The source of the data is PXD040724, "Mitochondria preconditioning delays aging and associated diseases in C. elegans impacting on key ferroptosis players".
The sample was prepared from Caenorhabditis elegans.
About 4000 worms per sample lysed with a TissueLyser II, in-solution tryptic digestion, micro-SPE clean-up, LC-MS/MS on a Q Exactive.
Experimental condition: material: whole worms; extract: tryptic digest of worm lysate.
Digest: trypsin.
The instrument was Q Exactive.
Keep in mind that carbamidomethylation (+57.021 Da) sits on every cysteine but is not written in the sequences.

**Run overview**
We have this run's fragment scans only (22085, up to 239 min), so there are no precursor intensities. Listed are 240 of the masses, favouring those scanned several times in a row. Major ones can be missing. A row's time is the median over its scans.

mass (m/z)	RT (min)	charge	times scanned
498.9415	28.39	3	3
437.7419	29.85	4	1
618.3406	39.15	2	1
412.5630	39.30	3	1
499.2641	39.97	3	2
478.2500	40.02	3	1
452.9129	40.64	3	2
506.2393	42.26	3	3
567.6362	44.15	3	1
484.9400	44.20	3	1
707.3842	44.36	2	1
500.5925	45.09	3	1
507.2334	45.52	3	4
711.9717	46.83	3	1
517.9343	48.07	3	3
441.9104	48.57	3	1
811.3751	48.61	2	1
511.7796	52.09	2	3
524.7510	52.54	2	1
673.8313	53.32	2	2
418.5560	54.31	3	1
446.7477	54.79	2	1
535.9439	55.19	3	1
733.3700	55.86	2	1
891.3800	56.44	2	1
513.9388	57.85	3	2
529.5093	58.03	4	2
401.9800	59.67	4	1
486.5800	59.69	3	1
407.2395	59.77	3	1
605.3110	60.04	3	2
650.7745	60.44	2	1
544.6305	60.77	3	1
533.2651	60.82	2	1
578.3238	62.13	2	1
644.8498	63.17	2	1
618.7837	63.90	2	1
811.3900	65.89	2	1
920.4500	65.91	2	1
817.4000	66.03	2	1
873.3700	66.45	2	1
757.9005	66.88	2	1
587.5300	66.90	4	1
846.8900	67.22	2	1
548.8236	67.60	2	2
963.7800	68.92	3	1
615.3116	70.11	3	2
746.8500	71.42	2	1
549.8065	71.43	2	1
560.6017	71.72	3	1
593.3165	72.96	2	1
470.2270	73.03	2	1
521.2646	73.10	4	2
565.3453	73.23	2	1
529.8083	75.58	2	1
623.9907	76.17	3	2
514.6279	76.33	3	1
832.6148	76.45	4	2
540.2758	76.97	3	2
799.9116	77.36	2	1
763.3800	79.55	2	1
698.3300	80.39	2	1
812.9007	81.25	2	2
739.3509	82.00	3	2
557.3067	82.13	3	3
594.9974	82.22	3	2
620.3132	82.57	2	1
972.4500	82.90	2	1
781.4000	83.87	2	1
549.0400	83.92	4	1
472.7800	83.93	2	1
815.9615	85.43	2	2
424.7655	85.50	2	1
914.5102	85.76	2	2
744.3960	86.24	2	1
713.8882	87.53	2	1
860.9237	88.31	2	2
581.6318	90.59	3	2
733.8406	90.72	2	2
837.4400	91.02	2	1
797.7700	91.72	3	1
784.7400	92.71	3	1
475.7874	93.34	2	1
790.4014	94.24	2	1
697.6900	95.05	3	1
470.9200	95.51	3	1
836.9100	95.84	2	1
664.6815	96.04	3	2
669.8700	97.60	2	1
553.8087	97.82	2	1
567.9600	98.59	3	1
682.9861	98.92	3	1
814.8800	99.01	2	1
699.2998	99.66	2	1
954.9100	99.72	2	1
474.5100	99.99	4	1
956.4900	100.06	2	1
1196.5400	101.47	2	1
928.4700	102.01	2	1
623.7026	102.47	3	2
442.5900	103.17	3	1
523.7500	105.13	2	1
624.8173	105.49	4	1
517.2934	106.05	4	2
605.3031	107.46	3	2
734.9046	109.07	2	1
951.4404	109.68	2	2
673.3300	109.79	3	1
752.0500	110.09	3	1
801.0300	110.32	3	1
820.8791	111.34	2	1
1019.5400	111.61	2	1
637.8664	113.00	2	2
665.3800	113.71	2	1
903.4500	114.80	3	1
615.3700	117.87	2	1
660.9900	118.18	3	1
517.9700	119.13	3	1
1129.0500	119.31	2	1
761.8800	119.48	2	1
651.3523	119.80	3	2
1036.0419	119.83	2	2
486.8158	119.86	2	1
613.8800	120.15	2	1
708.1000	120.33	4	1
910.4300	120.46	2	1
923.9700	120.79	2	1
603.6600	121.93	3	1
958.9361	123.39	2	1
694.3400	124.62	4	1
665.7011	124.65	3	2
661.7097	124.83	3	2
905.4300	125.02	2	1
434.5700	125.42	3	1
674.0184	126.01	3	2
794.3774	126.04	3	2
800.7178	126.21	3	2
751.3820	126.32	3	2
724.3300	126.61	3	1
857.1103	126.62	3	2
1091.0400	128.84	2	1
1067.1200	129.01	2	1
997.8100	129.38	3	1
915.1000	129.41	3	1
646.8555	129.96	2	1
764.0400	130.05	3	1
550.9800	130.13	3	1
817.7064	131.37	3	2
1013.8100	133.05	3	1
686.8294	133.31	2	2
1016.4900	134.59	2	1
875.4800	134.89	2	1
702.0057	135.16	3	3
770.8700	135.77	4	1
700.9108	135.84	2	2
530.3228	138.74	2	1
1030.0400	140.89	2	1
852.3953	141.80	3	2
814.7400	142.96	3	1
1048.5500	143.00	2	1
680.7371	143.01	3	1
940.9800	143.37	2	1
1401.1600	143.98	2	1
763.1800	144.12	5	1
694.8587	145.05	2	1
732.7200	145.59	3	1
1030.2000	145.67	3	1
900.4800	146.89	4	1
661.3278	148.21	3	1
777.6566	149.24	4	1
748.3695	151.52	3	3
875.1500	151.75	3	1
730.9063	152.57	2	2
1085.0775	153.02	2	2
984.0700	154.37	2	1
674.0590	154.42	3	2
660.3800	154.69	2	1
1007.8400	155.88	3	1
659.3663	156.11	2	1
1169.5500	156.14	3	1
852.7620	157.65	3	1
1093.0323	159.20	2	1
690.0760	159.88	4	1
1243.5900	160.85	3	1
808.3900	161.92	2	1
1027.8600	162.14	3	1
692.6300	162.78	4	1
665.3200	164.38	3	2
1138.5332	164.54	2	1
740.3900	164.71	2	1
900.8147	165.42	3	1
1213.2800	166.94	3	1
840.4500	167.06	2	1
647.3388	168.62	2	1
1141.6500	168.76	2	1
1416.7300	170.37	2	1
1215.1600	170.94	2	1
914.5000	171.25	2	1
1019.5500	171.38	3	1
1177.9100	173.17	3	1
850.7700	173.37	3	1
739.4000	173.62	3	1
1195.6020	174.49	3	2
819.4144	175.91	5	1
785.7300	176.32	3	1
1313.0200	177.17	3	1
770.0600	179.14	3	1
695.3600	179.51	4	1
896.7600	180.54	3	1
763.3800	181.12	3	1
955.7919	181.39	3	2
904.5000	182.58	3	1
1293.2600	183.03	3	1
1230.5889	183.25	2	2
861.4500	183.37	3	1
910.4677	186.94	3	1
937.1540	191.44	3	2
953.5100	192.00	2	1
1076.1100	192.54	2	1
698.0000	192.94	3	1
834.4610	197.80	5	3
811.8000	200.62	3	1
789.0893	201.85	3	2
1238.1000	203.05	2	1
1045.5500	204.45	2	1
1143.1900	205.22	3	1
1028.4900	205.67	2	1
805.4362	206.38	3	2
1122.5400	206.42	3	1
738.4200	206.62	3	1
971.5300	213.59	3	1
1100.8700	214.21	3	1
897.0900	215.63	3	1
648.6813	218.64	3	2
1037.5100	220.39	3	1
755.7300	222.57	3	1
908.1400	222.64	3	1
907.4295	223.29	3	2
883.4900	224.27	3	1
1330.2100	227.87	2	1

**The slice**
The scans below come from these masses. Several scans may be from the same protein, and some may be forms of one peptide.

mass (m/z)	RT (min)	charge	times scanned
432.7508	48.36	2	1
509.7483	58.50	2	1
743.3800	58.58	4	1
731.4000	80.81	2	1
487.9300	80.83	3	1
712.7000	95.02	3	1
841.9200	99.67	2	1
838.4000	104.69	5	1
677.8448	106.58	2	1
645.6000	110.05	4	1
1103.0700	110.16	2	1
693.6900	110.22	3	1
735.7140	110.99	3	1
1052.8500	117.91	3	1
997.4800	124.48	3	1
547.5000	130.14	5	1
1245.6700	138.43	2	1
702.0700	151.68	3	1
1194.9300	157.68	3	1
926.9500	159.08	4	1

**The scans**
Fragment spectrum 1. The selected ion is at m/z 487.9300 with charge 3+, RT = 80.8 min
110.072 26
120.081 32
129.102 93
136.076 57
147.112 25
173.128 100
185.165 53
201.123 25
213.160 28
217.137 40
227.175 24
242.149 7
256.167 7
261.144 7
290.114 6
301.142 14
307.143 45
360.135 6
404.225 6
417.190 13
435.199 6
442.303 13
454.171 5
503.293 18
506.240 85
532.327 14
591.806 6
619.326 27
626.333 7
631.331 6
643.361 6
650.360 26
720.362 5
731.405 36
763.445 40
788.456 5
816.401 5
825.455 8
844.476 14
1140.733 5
Candidate: SIKLWNTLAQCK
Match probability: 90%
Competing matches: none found
Source protein: Small ribosomal subunit protein RACK1 (rack-1, Q21215)
Marked peaks:
mz,ion
129.102,y1-H2O
147.112,y1
173.128,a2
201.123,b2
290.114,y2-NH3
307.143,y2
360.135,AQC internal
417.190,y3-H2O
435.199,y3
442.303,b4
506.240,y4
619.326,y5
631.331,y10^2
720.362,y6
816.401,y7-H2O
825.455,b7-H2O

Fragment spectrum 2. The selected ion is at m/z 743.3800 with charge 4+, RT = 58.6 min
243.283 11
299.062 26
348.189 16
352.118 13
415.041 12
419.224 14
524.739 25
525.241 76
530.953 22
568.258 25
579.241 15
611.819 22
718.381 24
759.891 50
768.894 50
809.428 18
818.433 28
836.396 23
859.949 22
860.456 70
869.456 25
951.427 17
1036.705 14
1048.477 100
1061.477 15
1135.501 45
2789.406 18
Candidate: LKTNHIGHTGYVNTVTVSPDGSLCASGGK
Match probability: 90%
Competing matches: none found
Source protein: Small ribosomal subunit protein RACK1 (rack-1, Q21215)
Marked peaks:
mz,ion
348.189,y4
419.224,y5
524.739,y11^2
568.258,y12^2
611.819,b11^2
718.381,b13^2
759.891,b14-H2O^2
768.894,b14^2
809.428,b15-H2O^2
818.433,b15^2
836.396,y9
859.949,b16-H2O^2
860.456,b16-NH3^2
951.427,y10
1048.477,y11
1135.501,y12

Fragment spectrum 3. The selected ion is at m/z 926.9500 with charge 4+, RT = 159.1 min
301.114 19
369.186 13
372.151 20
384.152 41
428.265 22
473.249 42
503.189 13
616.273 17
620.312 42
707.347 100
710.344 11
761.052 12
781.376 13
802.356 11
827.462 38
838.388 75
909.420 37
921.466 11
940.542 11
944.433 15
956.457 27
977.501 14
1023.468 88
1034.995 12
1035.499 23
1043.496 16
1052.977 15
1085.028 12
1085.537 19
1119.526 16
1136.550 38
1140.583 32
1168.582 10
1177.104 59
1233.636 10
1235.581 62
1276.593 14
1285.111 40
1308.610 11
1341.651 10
Candidate: DGQAMLWDLNEGKHLYTLPGN[Deamidated]DVINAMSFSPNR
Match probability: 45%
Competing matches: DGQAMLWDLN[Deamidated]EGKHLYTLPGNDVINAMSFSPNR [20%]; DGQAMLWDLNEGKHLYTLPGNDVINAMSFSPNR at M+1 [15%]
Source protein: Small ribosomal subunit protein RACK1 (rack-1, Q21215), if the peptide is right
Marked peaks (first sequence):
mz,ion
301.114,b3
369.186,y3-NH3
372.151,b4
473.249,y4
503.189,b5
616.273,b6
620.312,y5
707.347,y6
802.356,b7
838.388,y7
909.420,y8
956.457,b26^3
1023.468,y9
1034.995,b18-NH3^2
1035.499,b18-NH3^2 M+1
1043.496,b18^2
1119.526,y10-NH3
1136.550,y10
1235.581,b22^2
1276.593,b23-NH3^2
1285.111,b23^2
1341.651,b24^2

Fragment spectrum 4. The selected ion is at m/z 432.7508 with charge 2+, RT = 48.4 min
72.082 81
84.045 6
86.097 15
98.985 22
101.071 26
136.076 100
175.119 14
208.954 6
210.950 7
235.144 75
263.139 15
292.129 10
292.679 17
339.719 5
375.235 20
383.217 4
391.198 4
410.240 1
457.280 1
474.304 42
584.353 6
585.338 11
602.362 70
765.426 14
Candidate: VYQVSIR
Match probability: 99%
Competing matches: none found
Source protein: Small ribosomal subunit protein RACK1 (rack-1, Q21215)
Marked peaks:
mz,ion
72.082,Imm-V
84.045,Imm-Q-NH3
86.097,Imm-L/I
101.071,Imm-Q
136.076,Imm-Y
175.119,y1
235.144,a2
263.139,b2
292.129,YQ internal
292.679,y5-H2O^2
375.235,y3
383.217,y6^2
391.198,b3
457.280,y4-NH3
474.304,y4
584.353,y5-H2O
585.338,y5-NH3
602.362,y5
765.426,y6

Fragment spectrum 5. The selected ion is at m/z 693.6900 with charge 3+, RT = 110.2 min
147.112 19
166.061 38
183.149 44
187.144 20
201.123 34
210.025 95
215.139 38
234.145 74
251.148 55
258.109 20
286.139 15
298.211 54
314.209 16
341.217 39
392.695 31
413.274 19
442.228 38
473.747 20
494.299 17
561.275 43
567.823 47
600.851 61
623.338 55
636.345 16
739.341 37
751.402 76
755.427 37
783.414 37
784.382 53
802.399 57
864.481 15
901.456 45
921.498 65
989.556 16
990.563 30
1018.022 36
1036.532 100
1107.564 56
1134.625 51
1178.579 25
Candidate: NEKLETSVAADGLQEFISK
Match probability: 99%
Competing matches: none found
Source protein: Microtubule-associated protein homolog maph-1.1 (maph-1.1, P91859)
Marked peaks:
mz,ion
147.112,y1
201.123,IS internal
234.145,y2
258.109,QE internal
286.139,DGL internal
392.695,b7-H2O^2
442.228,b8-H2O^2
494.299,y4
623.338,y5
751.402,y6
784.382,b7-H2O
802.399,b7
864.481,y7
901.456,b8
921.498,y8
1036.532,y9
1107.564,y10

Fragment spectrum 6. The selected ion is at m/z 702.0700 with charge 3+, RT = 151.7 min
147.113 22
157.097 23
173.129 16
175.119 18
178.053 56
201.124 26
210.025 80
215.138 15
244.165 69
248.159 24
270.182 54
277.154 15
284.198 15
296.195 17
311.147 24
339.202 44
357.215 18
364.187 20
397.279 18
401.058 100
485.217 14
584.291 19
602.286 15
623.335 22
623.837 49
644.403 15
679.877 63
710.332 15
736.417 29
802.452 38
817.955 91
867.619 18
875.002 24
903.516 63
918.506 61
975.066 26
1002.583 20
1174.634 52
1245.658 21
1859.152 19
Candidate: GVLSLYILAGDVKDAEVITK
Match probability: 99%
Competing matches: none found
Source protein: Microtubule-associated protein homolog maph-1.1 (maph-1.1, P91859)
Marked peaks:
mz,ion
147.113,y1
157.097,b2
173.129,LS-CO internal
201.124,LS internal
215.138,IT internal
248.159,y2
270.182,b3
277.154,LY internal
339.202,b4-H2O
357.215,b4
364.187,SLY internal
623.335,y12^2
679.877,y13^2
736.417,y14^2
817.955,y15^2
903.516,y8
1002.583,y9
1174.634,y11
1245.658,y12

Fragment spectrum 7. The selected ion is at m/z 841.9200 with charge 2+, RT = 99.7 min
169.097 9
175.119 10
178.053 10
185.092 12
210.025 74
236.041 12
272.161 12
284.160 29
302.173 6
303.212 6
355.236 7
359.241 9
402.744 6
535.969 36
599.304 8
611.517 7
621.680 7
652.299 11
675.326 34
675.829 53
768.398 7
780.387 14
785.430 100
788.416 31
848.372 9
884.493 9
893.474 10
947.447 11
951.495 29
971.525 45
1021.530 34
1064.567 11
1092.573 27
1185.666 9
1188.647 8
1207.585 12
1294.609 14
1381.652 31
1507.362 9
Candidate: TTVSSDAGAIEYELAR
Match probability: 99%
Competing matches: none found
Source protein: Microtubule-associated protein homolog maph-1.1 (maph-1.1, P91859)
Marked peaks:
mz,ion
175.119,y1
185.092,b2-H2O
284.160,b3-H2O
302.173,b3
359.241,y3
780.387,y6
893.474,y7
1021.530,y9
1092.573,y10
1207.585,y11
1294.609,y12
1381.652,y13

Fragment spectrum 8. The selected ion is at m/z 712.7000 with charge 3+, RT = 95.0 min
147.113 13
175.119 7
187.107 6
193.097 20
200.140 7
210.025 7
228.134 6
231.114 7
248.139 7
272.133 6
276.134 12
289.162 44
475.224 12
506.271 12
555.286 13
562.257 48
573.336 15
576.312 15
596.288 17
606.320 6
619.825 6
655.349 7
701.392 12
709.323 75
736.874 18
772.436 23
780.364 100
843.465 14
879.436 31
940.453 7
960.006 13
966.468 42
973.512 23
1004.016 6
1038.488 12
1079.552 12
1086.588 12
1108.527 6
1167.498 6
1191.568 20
Candidate: QFISHTKDVLSVAFSADNR at M+1
Match probability: 99%
Competing matches: none found
Source protein: Small ribosomal subunit protein RACK1 (rack-1, Q21215)
Marked peaks:
mz,ion
175.119,y1
187.107,SV internal
248.139,a2
272.133,y2-NH3
276.134,b2
289.162,y2
475.224,y4
562.257,y5
576.312,b10-H2O^2
596.288,b5-NH3
619.825,b11-H2O^2
709.323,y6
780.364,y7
879.436,y8
940.453,b8-NH3
966.468,y9
1004.016,y18^2
1079.552,y10

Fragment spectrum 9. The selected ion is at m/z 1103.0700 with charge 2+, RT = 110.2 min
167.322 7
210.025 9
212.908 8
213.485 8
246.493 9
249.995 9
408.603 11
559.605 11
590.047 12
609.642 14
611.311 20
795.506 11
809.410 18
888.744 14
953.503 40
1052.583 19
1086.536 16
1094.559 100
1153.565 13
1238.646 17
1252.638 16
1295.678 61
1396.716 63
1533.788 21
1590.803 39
Candidate: LTGTLEGHTGWVTQIATYTR
Match probability: 90%
Competing matches: none found
Source protein: Small ribosomal subunit protein RACK1 (rack-1, Q21215)
Marked peaks:
mz,ion
611.311,y5
809.410,b8
953.503,y8
1052.583,y9
1094.559,parent-NH3^2
1153.565,b11
1238.646,y10
1252.638,b12
1295.678,y11
1396.716,y12
1533.788,y13
1590.803,y14

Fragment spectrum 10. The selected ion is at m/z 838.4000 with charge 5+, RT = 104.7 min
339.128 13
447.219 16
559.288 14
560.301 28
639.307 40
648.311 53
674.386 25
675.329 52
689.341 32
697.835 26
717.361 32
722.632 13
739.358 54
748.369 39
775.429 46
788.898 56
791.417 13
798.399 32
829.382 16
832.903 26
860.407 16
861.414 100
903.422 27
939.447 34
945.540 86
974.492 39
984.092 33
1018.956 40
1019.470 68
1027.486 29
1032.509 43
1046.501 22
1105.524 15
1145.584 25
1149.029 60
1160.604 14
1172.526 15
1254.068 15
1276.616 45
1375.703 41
Candidate: TNHIGHTGYVNTVTVSPDGSLCASGGKDGQAMLWDLNEGK at M+1
Match probability: 90%
Competing matches: none found
Source protein: Small ribosomal subunit protein RACK1 (rack-1, Q21215)
Marked peaks:
mz,ion
447.219,y4
560.301,y5
639.307,b12-H2O^2
648.311,b12^2
675.329,y6
689.341,b13-NH3^2
697.835,b13^2
739.358,b14-H2O^2
748.369,b14^2
788.898,b15-H2O^2
832.903,b16-NH3^2
861.414,y7
903.422,y17^2
974.492,y8
1018.956,y19^2
1019.470,b20^2
1105.524,y9

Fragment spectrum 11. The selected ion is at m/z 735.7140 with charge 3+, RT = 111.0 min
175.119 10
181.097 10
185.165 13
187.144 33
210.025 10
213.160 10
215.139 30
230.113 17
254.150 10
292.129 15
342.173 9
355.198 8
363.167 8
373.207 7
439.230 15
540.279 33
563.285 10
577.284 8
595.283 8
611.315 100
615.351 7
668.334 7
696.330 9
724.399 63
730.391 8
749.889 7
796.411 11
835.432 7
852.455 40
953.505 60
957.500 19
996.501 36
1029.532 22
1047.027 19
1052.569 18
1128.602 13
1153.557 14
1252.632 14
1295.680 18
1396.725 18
The same neutral mass as scan 9, at another charge. The peaks in common include scan 9's b11, b12, y5, y8, y9, y11 and y12.
Candidate: LTGTLEGHTGWVTQIATYTR
Match probability: 99%
Competing matches: none found
Source protein: Small ribosomal subunit protein RACK1 (rack-1, Q21215)
Marked peaks:
mz,ion
175.119,y1
187.144,a2
215.139,b2
230.113,TQ internal
254.150,b3-H2O
355.198,b4-H2O
373.207,b4
439.230,y3
540.279,y4
577.284,b11^2
611.315,y5
668.334,b13-H2O^2
724.399,y6
835.432,y7-NH3
852.455,y7
953.505,y8
1052.569,y9
1153.557,b11
1252.632,b12
1295.680,y11
1396.725,y12

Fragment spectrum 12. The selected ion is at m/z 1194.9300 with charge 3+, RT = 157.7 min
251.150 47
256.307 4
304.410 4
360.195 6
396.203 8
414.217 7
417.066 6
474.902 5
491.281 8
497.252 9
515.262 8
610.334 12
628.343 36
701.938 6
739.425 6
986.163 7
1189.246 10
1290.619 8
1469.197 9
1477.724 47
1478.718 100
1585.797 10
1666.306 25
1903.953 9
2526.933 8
Candidate: HLYTLPGNDVINAMSFSPNRYWLCAAVGSSIK at M+1
Match probability: 60%
Competing matches: none found
Source protein: Small ribosomal subunit protein RACK1 (rack-1, Q21215), if the peptide is right
Marked peaks:
mz,ion
251.150,b2
396.203,b3-H2O
414.217,b3
491.281,y5
497.252,b4-H2O
515.262,b4
610.334,b5-H2O
628.343,b5
1469.197,y27-NH3^2
1477.724,y27^2
1666.306,y30^2

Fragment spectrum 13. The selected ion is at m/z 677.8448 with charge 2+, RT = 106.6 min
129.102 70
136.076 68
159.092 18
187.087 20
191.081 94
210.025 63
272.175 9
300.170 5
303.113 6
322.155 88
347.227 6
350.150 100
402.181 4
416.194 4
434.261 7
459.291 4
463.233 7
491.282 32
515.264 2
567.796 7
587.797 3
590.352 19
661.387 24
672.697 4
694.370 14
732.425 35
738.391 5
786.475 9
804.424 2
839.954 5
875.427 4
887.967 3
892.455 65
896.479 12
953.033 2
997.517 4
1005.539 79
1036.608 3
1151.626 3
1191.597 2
Candidate: YWLCAAVGSSIK
Match probability: 99%
Competing matches: none found
Source protein: Small ribosomal subunit protein RACK1 (rack-1, Q21215)
Marked peaks:
mz,ion
129.102,y1-H2O
136.076,Imm-Y
159.092,Imm-W
272.175,WL-CO internal
300.170,WL internal
303.113,CAA internal
322.155,a2
347.227,y3
350.150,b2
402.181,CAAV internal
416.194,LCAA internal
434.261,y4
463.233,b3
491.282,y5
587.797,y11-NH3^2
590.352,y6
661.387,y7
732.425,y8
875.427,y9-NH3
892.455,y9
1005.539,y10

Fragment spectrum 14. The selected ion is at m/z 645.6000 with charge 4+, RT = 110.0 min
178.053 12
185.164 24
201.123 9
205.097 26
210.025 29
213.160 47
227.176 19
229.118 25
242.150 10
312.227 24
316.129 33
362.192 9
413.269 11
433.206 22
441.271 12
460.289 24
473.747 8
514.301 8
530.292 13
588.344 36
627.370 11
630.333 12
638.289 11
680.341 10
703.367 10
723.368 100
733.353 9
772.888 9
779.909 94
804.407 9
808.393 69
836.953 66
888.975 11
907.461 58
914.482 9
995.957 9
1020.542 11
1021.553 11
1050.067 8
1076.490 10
Candidate: AAAEHGTIGVLLWRPAMTDQSVVR at M+1
Match probability: 99%
Competing matches: none found
Source protein: Microtubule-associated protein homolog maph-1.1 (maph-1.1, P91859)
Marked peaks:
mz,ion
185.164,VL-CO internal
213.160,VL internal
227.176,LL internal
460.289,y4
588.344,y5
630.333,y11^2
638.289,b7
703.367,y6
723.368,y12^2
733.353,b8-H2O
779.909,y13^2
804.407,y7
808.393,b9
907.461,b10
914.482,y16^2
1020.542,b11
1021.553,y18^2
1050.067,y19^2

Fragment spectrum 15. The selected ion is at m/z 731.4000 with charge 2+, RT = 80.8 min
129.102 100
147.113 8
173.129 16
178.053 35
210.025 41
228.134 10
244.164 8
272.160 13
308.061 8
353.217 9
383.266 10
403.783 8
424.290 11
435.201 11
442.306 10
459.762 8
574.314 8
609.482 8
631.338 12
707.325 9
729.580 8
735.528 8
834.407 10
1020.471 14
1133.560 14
The same neutral mass as scan 1, in a different charge state and at about the same time. The peaks in common include scan 1's b4, y1, y3 and y10^2.
Candidate: SIKLWNTLAQCK
Match probability: 99%
Competing matches: none found
Source protein: Small ribosomal subunit protein RACK1 (rack-1, Q21215)
Marked peaks:
mz,ion
129.102,y1-H2O
147.113,y1
173.129,a2
424.290,b4-H2O
435.201,y3
442.306,b4
631.338,y10^2
834.407,y7
1133.560,y9

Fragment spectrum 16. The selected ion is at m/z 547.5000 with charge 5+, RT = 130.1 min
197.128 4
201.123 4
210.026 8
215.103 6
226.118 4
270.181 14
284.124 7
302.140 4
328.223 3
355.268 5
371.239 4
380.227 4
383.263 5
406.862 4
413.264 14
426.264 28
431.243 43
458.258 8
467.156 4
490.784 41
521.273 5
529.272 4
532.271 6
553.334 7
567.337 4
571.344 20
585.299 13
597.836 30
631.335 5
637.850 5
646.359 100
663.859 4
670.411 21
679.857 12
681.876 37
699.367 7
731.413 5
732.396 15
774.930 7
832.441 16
Candidate: DKTILVWDVDSVAPVDEGPIGRPVR
Match probability: 99%
Competing matches: none found
Source protein: Small ribosomal subunit protein RACK1 (rack-1, Q21215)
Marked peaks:
mz,ion
197.128,PV internal
215.103,DV internal
226.118,b2-H2O
284.124,EGP internal
328.223,TIL internal
371.239,y3
426.264,y8^2
431.243,y12^3
458.258,b4
490.784,y9^2
553.334,b5-H2O
567.337,y5-NH3
571.344,b5
597.836,y11^2
637.850,y12-NH3^2
646.359,y12^2
670.411,b6
681.876,y13^2
731.413,y14^2
774.930,y15^2
832.441,y16^2

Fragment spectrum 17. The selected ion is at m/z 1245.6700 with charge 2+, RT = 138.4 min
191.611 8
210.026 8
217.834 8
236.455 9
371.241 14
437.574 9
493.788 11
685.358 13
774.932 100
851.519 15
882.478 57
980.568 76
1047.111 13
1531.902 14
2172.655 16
Candidate: TILVWDVDSVAPVDEGPIGRPVR
Match probability: 60%
Competing matches: none found
Source protein: Small ribosomal subunit protein RACK1 (rack-1, Q21215), if the peptide is right
Marked peaks:
mz,ion
371.241,y3
774.932,y15^2
851.519,y8
980.568,y9

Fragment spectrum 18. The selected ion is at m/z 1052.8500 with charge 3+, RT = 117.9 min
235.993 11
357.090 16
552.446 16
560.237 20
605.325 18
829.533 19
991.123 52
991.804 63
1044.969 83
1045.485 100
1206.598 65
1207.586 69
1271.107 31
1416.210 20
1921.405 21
Candidate: IAPGFEEPLIPQAPRDDGTLAECSEEVSK at M+1
Match probability: 60%
Competing matches: none found
Source protein: Microtubule-associated protein homolog maph-1.1 (maph-1.1, P91859), if the peptide is right
Marked peaks:
mz,ion
560.237,PGFEE internal
1044.969,y19^2
1206.598,y22^2
1271.107,y23^2

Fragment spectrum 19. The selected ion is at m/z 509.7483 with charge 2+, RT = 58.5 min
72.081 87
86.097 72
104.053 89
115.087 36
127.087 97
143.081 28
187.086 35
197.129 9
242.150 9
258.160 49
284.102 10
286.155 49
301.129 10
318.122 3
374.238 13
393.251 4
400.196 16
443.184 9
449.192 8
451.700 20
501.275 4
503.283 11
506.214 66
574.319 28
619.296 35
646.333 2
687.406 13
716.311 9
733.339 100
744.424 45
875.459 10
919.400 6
Candidate: VWNLGNCR
Match probability: 99%
Competing matches: none found
Source protein: Small ribosomal subunit protein RACK1 (rack-1, Q21215)
Marked peaks:
mz,ion
72.081,Imm-V
86.097,Imm-L/I
258.160,a2
286.155,b2
301.129,WN internal
318.122,y2-NH3
400.196,b3
449.192,y3
451.700,y7-NH3^2
506.214,y4
619.296,y5
716.311,y6-NH3
733.339,y6
Likely co-fragmented peptide: AAMGLAEGGLK (2+, m/z 509.27): b2 143.081, y4 374.238, y5 503.283, y6 574.319, y7 687.406, y8 744.424, y9 875.459

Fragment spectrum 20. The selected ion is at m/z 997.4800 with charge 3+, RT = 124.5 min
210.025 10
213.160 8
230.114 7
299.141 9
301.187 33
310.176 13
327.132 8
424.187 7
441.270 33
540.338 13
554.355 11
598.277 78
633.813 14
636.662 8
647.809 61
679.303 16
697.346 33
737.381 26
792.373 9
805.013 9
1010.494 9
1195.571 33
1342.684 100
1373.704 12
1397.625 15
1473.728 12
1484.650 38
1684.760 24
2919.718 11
Candidate: SLTGHNHFVSDVVISSDGQFALSGSWDK
Match probability: 90%
Competing matches: none found
Source protein: Small ribosomal subunit protein RACK1 (rack-1, Q21215)
Marked peaks:
mz,ion
213.160,VI internal
598.277,b11^2
647.809,b12^2
679.303,y6
697.346,b13^2
792.373,y7
1010.494,y9
1397.625,y13
1484.650,y14

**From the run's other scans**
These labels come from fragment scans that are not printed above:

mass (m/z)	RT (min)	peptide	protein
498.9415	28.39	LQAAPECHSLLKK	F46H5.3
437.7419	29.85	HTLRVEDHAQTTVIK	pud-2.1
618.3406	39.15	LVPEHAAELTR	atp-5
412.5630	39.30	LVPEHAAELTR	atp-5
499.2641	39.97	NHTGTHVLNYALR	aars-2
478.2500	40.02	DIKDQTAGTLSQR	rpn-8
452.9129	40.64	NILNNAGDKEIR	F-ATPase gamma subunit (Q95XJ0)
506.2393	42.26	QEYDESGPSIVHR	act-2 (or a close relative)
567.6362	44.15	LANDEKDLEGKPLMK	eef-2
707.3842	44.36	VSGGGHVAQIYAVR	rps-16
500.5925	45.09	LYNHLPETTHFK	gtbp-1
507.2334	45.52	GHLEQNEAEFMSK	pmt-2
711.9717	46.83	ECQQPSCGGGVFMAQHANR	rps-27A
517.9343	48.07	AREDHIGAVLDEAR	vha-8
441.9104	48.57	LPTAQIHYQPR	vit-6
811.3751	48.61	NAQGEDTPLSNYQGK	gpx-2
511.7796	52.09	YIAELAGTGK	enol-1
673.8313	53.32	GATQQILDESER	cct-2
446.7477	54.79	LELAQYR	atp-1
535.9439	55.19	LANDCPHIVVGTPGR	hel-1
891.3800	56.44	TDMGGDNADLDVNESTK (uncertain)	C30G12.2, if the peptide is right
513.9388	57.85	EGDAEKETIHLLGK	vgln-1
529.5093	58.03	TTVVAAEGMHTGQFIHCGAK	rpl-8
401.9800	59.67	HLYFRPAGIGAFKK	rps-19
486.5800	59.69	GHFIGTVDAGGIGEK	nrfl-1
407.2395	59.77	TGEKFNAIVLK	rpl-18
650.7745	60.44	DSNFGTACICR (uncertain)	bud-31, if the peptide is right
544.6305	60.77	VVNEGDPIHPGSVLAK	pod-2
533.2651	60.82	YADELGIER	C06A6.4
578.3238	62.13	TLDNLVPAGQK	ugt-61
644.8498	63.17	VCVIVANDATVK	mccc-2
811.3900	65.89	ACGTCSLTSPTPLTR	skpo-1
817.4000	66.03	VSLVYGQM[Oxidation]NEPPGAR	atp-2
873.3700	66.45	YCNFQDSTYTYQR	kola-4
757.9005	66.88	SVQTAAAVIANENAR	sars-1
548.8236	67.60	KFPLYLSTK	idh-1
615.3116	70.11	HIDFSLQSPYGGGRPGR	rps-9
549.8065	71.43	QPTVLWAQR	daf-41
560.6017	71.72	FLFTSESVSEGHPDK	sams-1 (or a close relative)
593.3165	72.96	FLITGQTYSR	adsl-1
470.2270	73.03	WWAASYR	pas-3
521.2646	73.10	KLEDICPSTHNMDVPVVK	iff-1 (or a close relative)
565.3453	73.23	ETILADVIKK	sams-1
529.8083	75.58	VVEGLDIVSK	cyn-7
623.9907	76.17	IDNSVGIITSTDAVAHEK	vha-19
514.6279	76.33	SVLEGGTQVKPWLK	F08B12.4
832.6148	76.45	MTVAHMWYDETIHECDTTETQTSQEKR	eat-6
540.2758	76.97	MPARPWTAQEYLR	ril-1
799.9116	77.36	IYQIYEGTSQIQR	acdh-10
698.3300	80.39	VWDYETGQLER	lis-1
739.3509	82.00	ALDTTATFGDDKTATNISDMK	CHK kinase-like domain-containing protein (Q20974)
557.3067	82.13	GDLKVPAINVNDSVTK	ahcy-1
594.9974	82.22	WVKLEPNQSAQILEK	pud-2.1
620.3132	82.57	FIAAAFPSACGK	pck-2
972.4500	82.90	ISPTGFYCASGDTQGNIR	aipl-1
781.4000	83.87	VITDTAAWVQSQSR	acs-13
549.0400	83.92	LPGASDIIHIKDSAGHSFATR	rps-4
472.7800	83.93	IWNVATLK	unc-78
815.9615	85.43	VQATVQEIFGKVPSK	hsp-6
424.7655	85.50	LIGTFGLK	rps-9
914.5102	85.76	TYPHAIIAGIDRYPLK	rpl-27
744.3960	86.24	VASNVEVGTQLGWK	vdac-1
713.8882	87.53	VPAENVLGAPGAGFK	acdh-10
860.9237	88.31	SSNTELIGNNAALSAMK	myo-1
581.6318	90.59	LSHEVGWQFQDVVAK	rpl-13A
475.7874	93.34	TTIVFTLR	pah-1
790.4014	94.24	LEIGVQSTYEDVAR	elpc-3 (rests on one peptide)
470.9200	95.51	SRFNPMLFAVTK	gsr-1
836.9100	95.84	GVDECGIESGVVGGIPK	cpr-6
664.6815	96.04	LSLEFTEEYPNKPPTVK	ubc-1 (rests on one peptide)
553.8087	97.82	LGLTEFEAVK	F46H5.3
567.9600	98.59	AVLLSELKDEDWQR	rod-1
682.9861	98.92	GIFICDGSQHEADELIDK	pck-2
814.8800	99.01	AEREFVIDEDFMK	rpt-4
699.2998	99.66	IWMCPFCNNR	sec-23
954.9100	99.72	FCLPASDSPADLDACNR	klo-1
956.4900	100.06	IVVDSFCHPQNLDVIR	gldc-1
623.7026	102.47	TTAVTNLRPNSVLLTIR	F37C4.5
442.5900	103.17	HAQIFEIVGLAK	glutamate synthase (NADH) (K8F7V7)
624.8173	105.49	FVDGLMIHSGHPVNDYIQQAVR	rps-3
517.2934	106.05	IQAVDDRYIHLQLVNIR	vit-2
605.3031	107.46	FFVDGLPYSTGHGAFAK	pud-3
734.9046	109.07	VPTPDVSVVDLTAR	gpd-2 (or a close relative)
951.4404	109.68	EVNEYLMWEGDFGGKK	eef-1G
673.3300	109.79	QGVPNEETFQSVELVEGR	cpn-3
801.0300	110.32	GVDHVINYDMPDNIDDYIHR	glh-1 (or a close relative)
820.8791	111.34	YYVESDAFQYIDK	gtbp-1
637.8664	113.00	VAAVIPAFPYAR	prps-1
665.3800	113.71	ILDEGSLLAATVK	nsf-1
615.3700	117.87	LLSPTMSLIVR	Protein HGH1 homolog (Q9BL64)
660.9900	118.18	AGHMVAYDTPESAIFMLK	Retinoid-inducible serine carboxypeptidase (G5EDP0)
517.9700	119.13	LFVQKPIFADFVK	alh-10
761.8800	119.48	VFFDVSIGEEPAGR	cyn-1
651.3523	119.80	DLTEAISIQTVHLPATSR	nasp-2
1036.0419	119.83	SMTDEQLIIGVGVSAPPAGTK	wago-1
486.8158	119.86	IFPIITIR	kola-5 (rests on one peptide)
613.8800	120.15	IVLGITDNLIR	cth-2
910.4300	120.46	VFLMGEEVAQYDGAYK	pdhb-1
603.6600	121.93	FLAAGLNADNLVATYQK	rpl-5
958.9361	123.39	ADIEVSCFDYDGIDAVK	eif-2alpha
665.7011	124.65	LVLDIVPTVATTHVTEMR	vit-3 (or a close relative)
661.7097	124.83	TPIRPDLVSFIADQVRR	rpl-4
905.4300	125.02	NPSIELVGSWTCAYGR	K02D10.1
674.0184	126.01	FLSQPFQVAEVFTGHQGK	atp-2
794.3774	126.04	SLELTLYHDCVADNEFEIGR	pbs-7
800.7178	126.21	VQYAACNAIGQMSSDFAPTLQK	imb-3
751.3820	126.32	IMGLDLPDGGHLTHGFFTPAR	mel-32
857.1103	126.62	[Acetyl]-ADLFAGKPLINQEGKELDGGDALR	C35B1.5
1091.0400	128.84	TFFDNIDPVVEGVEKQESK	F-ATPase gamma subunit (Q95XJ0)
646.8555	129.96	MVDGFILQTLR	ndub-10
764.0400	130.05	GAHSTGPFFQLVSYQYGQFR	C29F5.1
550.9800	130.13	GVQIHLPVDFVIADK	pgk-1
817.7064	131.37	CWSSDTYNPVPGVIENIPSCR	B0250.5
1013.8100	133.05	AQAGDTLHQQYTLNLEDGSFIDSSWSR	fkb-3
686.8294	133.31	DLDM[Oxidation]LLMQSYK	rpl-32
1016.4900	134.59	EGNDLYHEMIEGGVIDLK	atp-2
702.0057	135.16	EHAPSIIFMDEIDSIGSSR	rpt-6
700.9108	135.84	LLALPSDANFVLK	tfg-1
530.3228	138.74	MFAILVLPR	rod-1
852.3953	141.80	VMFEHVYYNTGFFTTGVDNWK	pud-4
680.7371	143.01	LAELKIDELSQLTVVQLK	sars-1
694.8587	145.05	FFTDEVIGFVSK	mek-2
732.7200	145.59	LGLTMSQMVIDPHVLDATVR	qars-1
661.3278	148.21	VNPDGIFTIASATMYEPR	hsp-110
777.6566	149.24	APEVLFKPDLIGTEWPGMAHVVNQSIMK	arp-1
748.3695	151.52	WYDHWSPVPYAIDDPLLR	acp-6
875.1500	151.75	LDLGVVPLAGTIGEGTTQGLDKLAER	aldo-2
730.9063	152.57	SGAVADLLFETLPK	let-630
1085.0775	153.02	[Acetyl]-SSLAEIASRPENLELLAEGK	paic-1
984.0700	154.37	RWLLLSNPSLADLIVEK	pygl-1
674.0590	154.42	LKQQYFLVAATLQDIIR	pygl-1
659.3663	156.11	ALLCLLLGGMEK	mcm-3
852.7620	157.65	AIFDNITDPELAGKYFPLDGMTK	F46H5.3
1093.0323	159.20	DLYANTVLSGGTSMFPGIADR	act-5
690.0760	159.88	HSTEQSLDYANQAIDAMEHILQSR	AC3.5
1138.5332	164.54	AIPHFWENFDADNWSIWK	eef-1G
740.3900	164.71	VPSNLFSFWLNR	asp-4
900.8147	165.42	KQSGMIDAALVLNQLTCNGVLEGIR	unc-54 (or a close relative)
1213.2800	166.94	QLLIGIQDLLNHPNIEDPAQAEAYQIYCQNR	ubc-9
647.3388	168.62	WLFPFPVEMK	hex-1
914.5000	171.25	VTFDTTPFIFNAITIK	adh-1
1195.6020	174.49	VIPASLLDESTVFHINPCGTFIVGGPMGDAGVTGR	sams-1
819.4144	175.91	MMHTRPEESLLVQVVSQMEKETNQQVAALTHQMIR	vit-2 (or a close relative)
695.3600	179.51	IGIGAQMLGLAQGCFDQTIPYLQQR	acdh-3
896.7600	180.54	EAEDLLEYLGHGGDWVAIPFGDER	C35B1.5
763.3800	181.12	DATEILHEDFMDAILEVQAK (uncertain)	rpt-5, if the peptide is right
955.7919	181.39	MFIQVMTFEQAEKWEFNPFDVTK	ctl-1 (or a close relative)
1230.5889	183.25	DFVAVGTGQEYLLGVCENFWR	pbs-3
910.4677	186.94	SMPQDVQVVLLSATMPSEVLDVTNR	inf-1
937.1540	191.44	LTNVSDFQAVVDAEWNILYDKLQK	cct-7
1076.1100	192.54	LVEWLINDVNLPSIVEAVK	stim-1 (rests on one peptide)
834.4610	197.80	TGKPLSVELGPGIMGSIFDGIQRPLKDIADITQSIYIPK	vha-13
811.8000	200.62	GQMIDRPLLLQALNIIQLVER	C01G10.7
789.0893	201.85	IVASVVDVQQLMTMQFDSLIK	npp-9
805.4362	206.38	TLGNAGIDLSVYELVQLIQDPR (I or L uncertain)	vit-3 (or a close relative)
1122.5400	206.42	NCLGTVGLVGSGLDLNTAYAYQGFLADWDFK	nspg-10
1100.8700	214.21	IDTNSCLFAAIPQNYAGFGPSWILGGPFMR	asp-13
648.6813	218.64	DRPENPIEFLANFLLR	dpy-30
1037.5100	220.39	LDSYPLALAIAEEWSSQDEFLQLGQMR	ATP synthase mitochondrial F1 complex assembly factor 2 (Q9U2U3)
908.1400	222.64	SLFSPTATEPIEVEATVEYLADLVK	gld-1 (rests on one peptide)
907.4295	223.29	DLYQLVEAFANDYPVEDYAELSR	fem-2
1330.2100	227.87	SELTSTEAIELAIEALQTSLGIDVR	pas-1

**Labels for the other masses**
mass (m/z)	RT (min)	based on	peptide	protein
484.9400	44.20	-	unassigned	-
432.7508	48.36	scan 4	VYQVSIR	rack-1
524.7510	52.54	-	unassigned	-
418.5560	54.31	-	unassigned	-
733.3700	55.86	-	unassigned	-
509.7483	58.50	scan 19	VWNLGNCR	rack-1
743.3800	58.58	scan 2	LKTNHIGHTGYVNTVTVSPDGSLCASGGK	rack-1
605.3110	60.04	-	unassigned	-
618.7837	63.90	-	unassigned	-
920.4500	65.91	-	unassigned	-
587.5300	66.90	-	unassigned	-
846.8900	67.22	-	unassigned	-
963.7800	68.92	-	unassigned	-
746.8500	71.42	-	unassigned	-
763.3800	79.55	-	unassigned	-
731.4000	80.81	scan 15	SIKLWNTLAQCK	rack-1
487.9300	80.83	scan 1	SIKLWNTLAQCK	rack-1
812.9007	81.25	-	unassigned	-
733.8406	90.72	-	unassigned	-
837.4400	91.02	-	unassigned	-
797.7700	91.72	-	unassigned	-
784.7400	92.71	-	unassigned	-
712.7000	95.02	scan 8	QFISHTKDVLSVAFSADNR at M+1	rack-1
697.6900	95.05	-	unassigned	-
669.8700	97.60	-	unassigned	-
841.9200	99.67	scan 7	TTVSSDAGAIEYELAR	maph-1.1
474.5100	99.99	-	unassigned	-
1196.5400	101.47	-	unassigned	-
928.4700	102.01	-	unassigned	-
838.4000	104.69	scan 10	TNHIGHTGYVNTVTVSPDGSLCASGGKDGQAMLWDLNEGK at M+1	rack-1
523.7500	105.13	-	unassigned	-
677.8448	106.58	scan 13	YWLCAAVGSSIK	rack-1
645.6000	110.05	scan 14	AAAEHGTIGVLLWRPAMTDQSVVR at M+1	maph-1.1
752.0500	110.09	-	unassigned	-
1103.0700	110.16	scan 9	LTGTLEGHTGWVTQIATYTR	rack-1
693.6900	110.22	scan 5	NEKLETSVAADGLQEFISK	maph-1.1
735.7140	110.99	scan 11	LTGTLEGHTGWVTQIATYTR	rack-1
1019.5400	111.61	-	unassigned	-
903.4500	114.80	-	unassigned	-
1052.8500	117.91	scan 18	IAPGFEEPLIPQAPRDDGTLAECSEEVSK at M+1 (uncertain)	maph-1.1, if the peptide is right
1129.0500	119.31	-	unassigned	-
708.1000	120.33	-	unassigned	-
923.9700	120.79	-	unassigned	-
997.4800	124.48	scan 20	SLTGHNHFVSDVVISSDGQFALSGSWDK	rack-1
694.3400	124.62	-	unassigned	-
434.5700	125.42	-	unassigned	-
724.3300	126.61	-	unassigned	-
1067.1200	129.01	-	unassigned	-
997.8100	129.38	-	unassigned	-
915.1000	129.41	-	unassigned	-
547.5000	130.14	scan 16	DKTILVWDVDSVAPVDEGPIGRPVR	rack-1
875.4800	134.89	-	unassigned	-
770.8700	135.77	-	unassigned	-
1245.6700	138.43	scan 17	TILVWDVDSVAPVDEGPIGRPVR (uncertain)	rack-1, if the peptide is right
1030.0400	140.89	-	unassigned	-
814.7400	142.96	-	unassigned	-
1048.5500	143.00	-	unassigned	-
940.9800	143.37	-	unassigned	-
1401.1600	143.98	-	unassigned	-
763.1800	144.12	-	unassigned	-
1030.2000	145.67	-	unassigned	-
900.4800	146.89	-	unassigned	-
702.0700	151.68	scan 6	GVLSLYILAGDVKDAEVITK	maph-1.1
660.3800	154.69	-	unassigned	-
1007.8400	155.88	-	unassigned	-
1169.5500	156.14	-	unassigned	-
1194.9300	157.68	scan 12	HLYTLPGNDVINAMSFSPNRYWLCAAVGSSIK at M+1 (uncertain)	rack-1, if the peptide is right
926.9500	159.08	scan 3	DGQAMLWDLNEGKHLYTLPGN[Deamidated]DVINAMSFSPNR (only a guess)	rack-1, if the peptide is right
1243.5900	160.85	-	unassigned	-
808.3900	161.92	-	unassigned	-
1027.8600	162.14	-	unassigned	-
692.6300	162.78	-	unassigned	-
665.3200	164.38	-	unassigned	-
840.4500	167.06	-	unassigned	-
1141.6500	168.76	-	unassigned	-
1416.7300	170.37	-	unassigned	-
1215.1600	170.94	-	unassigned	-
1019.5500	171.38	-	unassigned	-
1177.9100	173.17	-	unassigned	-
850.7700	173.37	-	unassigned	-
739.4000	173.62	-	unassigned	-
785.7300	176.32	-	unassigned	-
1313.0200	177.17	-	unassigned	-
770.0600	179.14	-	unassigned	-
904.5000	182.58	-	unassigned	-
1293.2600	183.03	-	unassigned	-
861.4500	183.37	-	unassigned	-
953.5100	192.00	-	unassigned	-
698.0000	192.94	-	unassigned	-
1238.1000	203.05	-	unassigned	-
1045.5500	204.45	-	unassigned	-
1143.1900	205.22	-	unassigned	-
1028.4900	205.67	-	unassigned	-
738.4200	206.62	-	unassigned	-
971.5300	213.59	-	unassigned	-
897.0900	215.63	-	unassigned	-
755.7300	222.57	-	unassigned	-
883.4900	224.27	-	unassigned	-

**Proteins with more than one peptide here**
- Scans 1, 2, 4, 8, 9, 10, 11, 13, 15, 16, 19 and 20: 10 peptides of Small ribosomal subunit protein RACK1 (rack-1, Q21215). These scans cover residues 8-27, 39-91, 106-124, 134-145, 182-231, 252-263 and 316-322 of its 325 residues. Scans 3, 12 and 17 may belong here too.
- Scans 5, 6, 7 and 14: 4 peptides of Microtubule-associated protein homolog maph-1.1 (maph-1.1, P91859). These scans cover residues 133-152, 165-188, 768-786 and 859-874 of its 878 residues. Scan 18 may belong here too.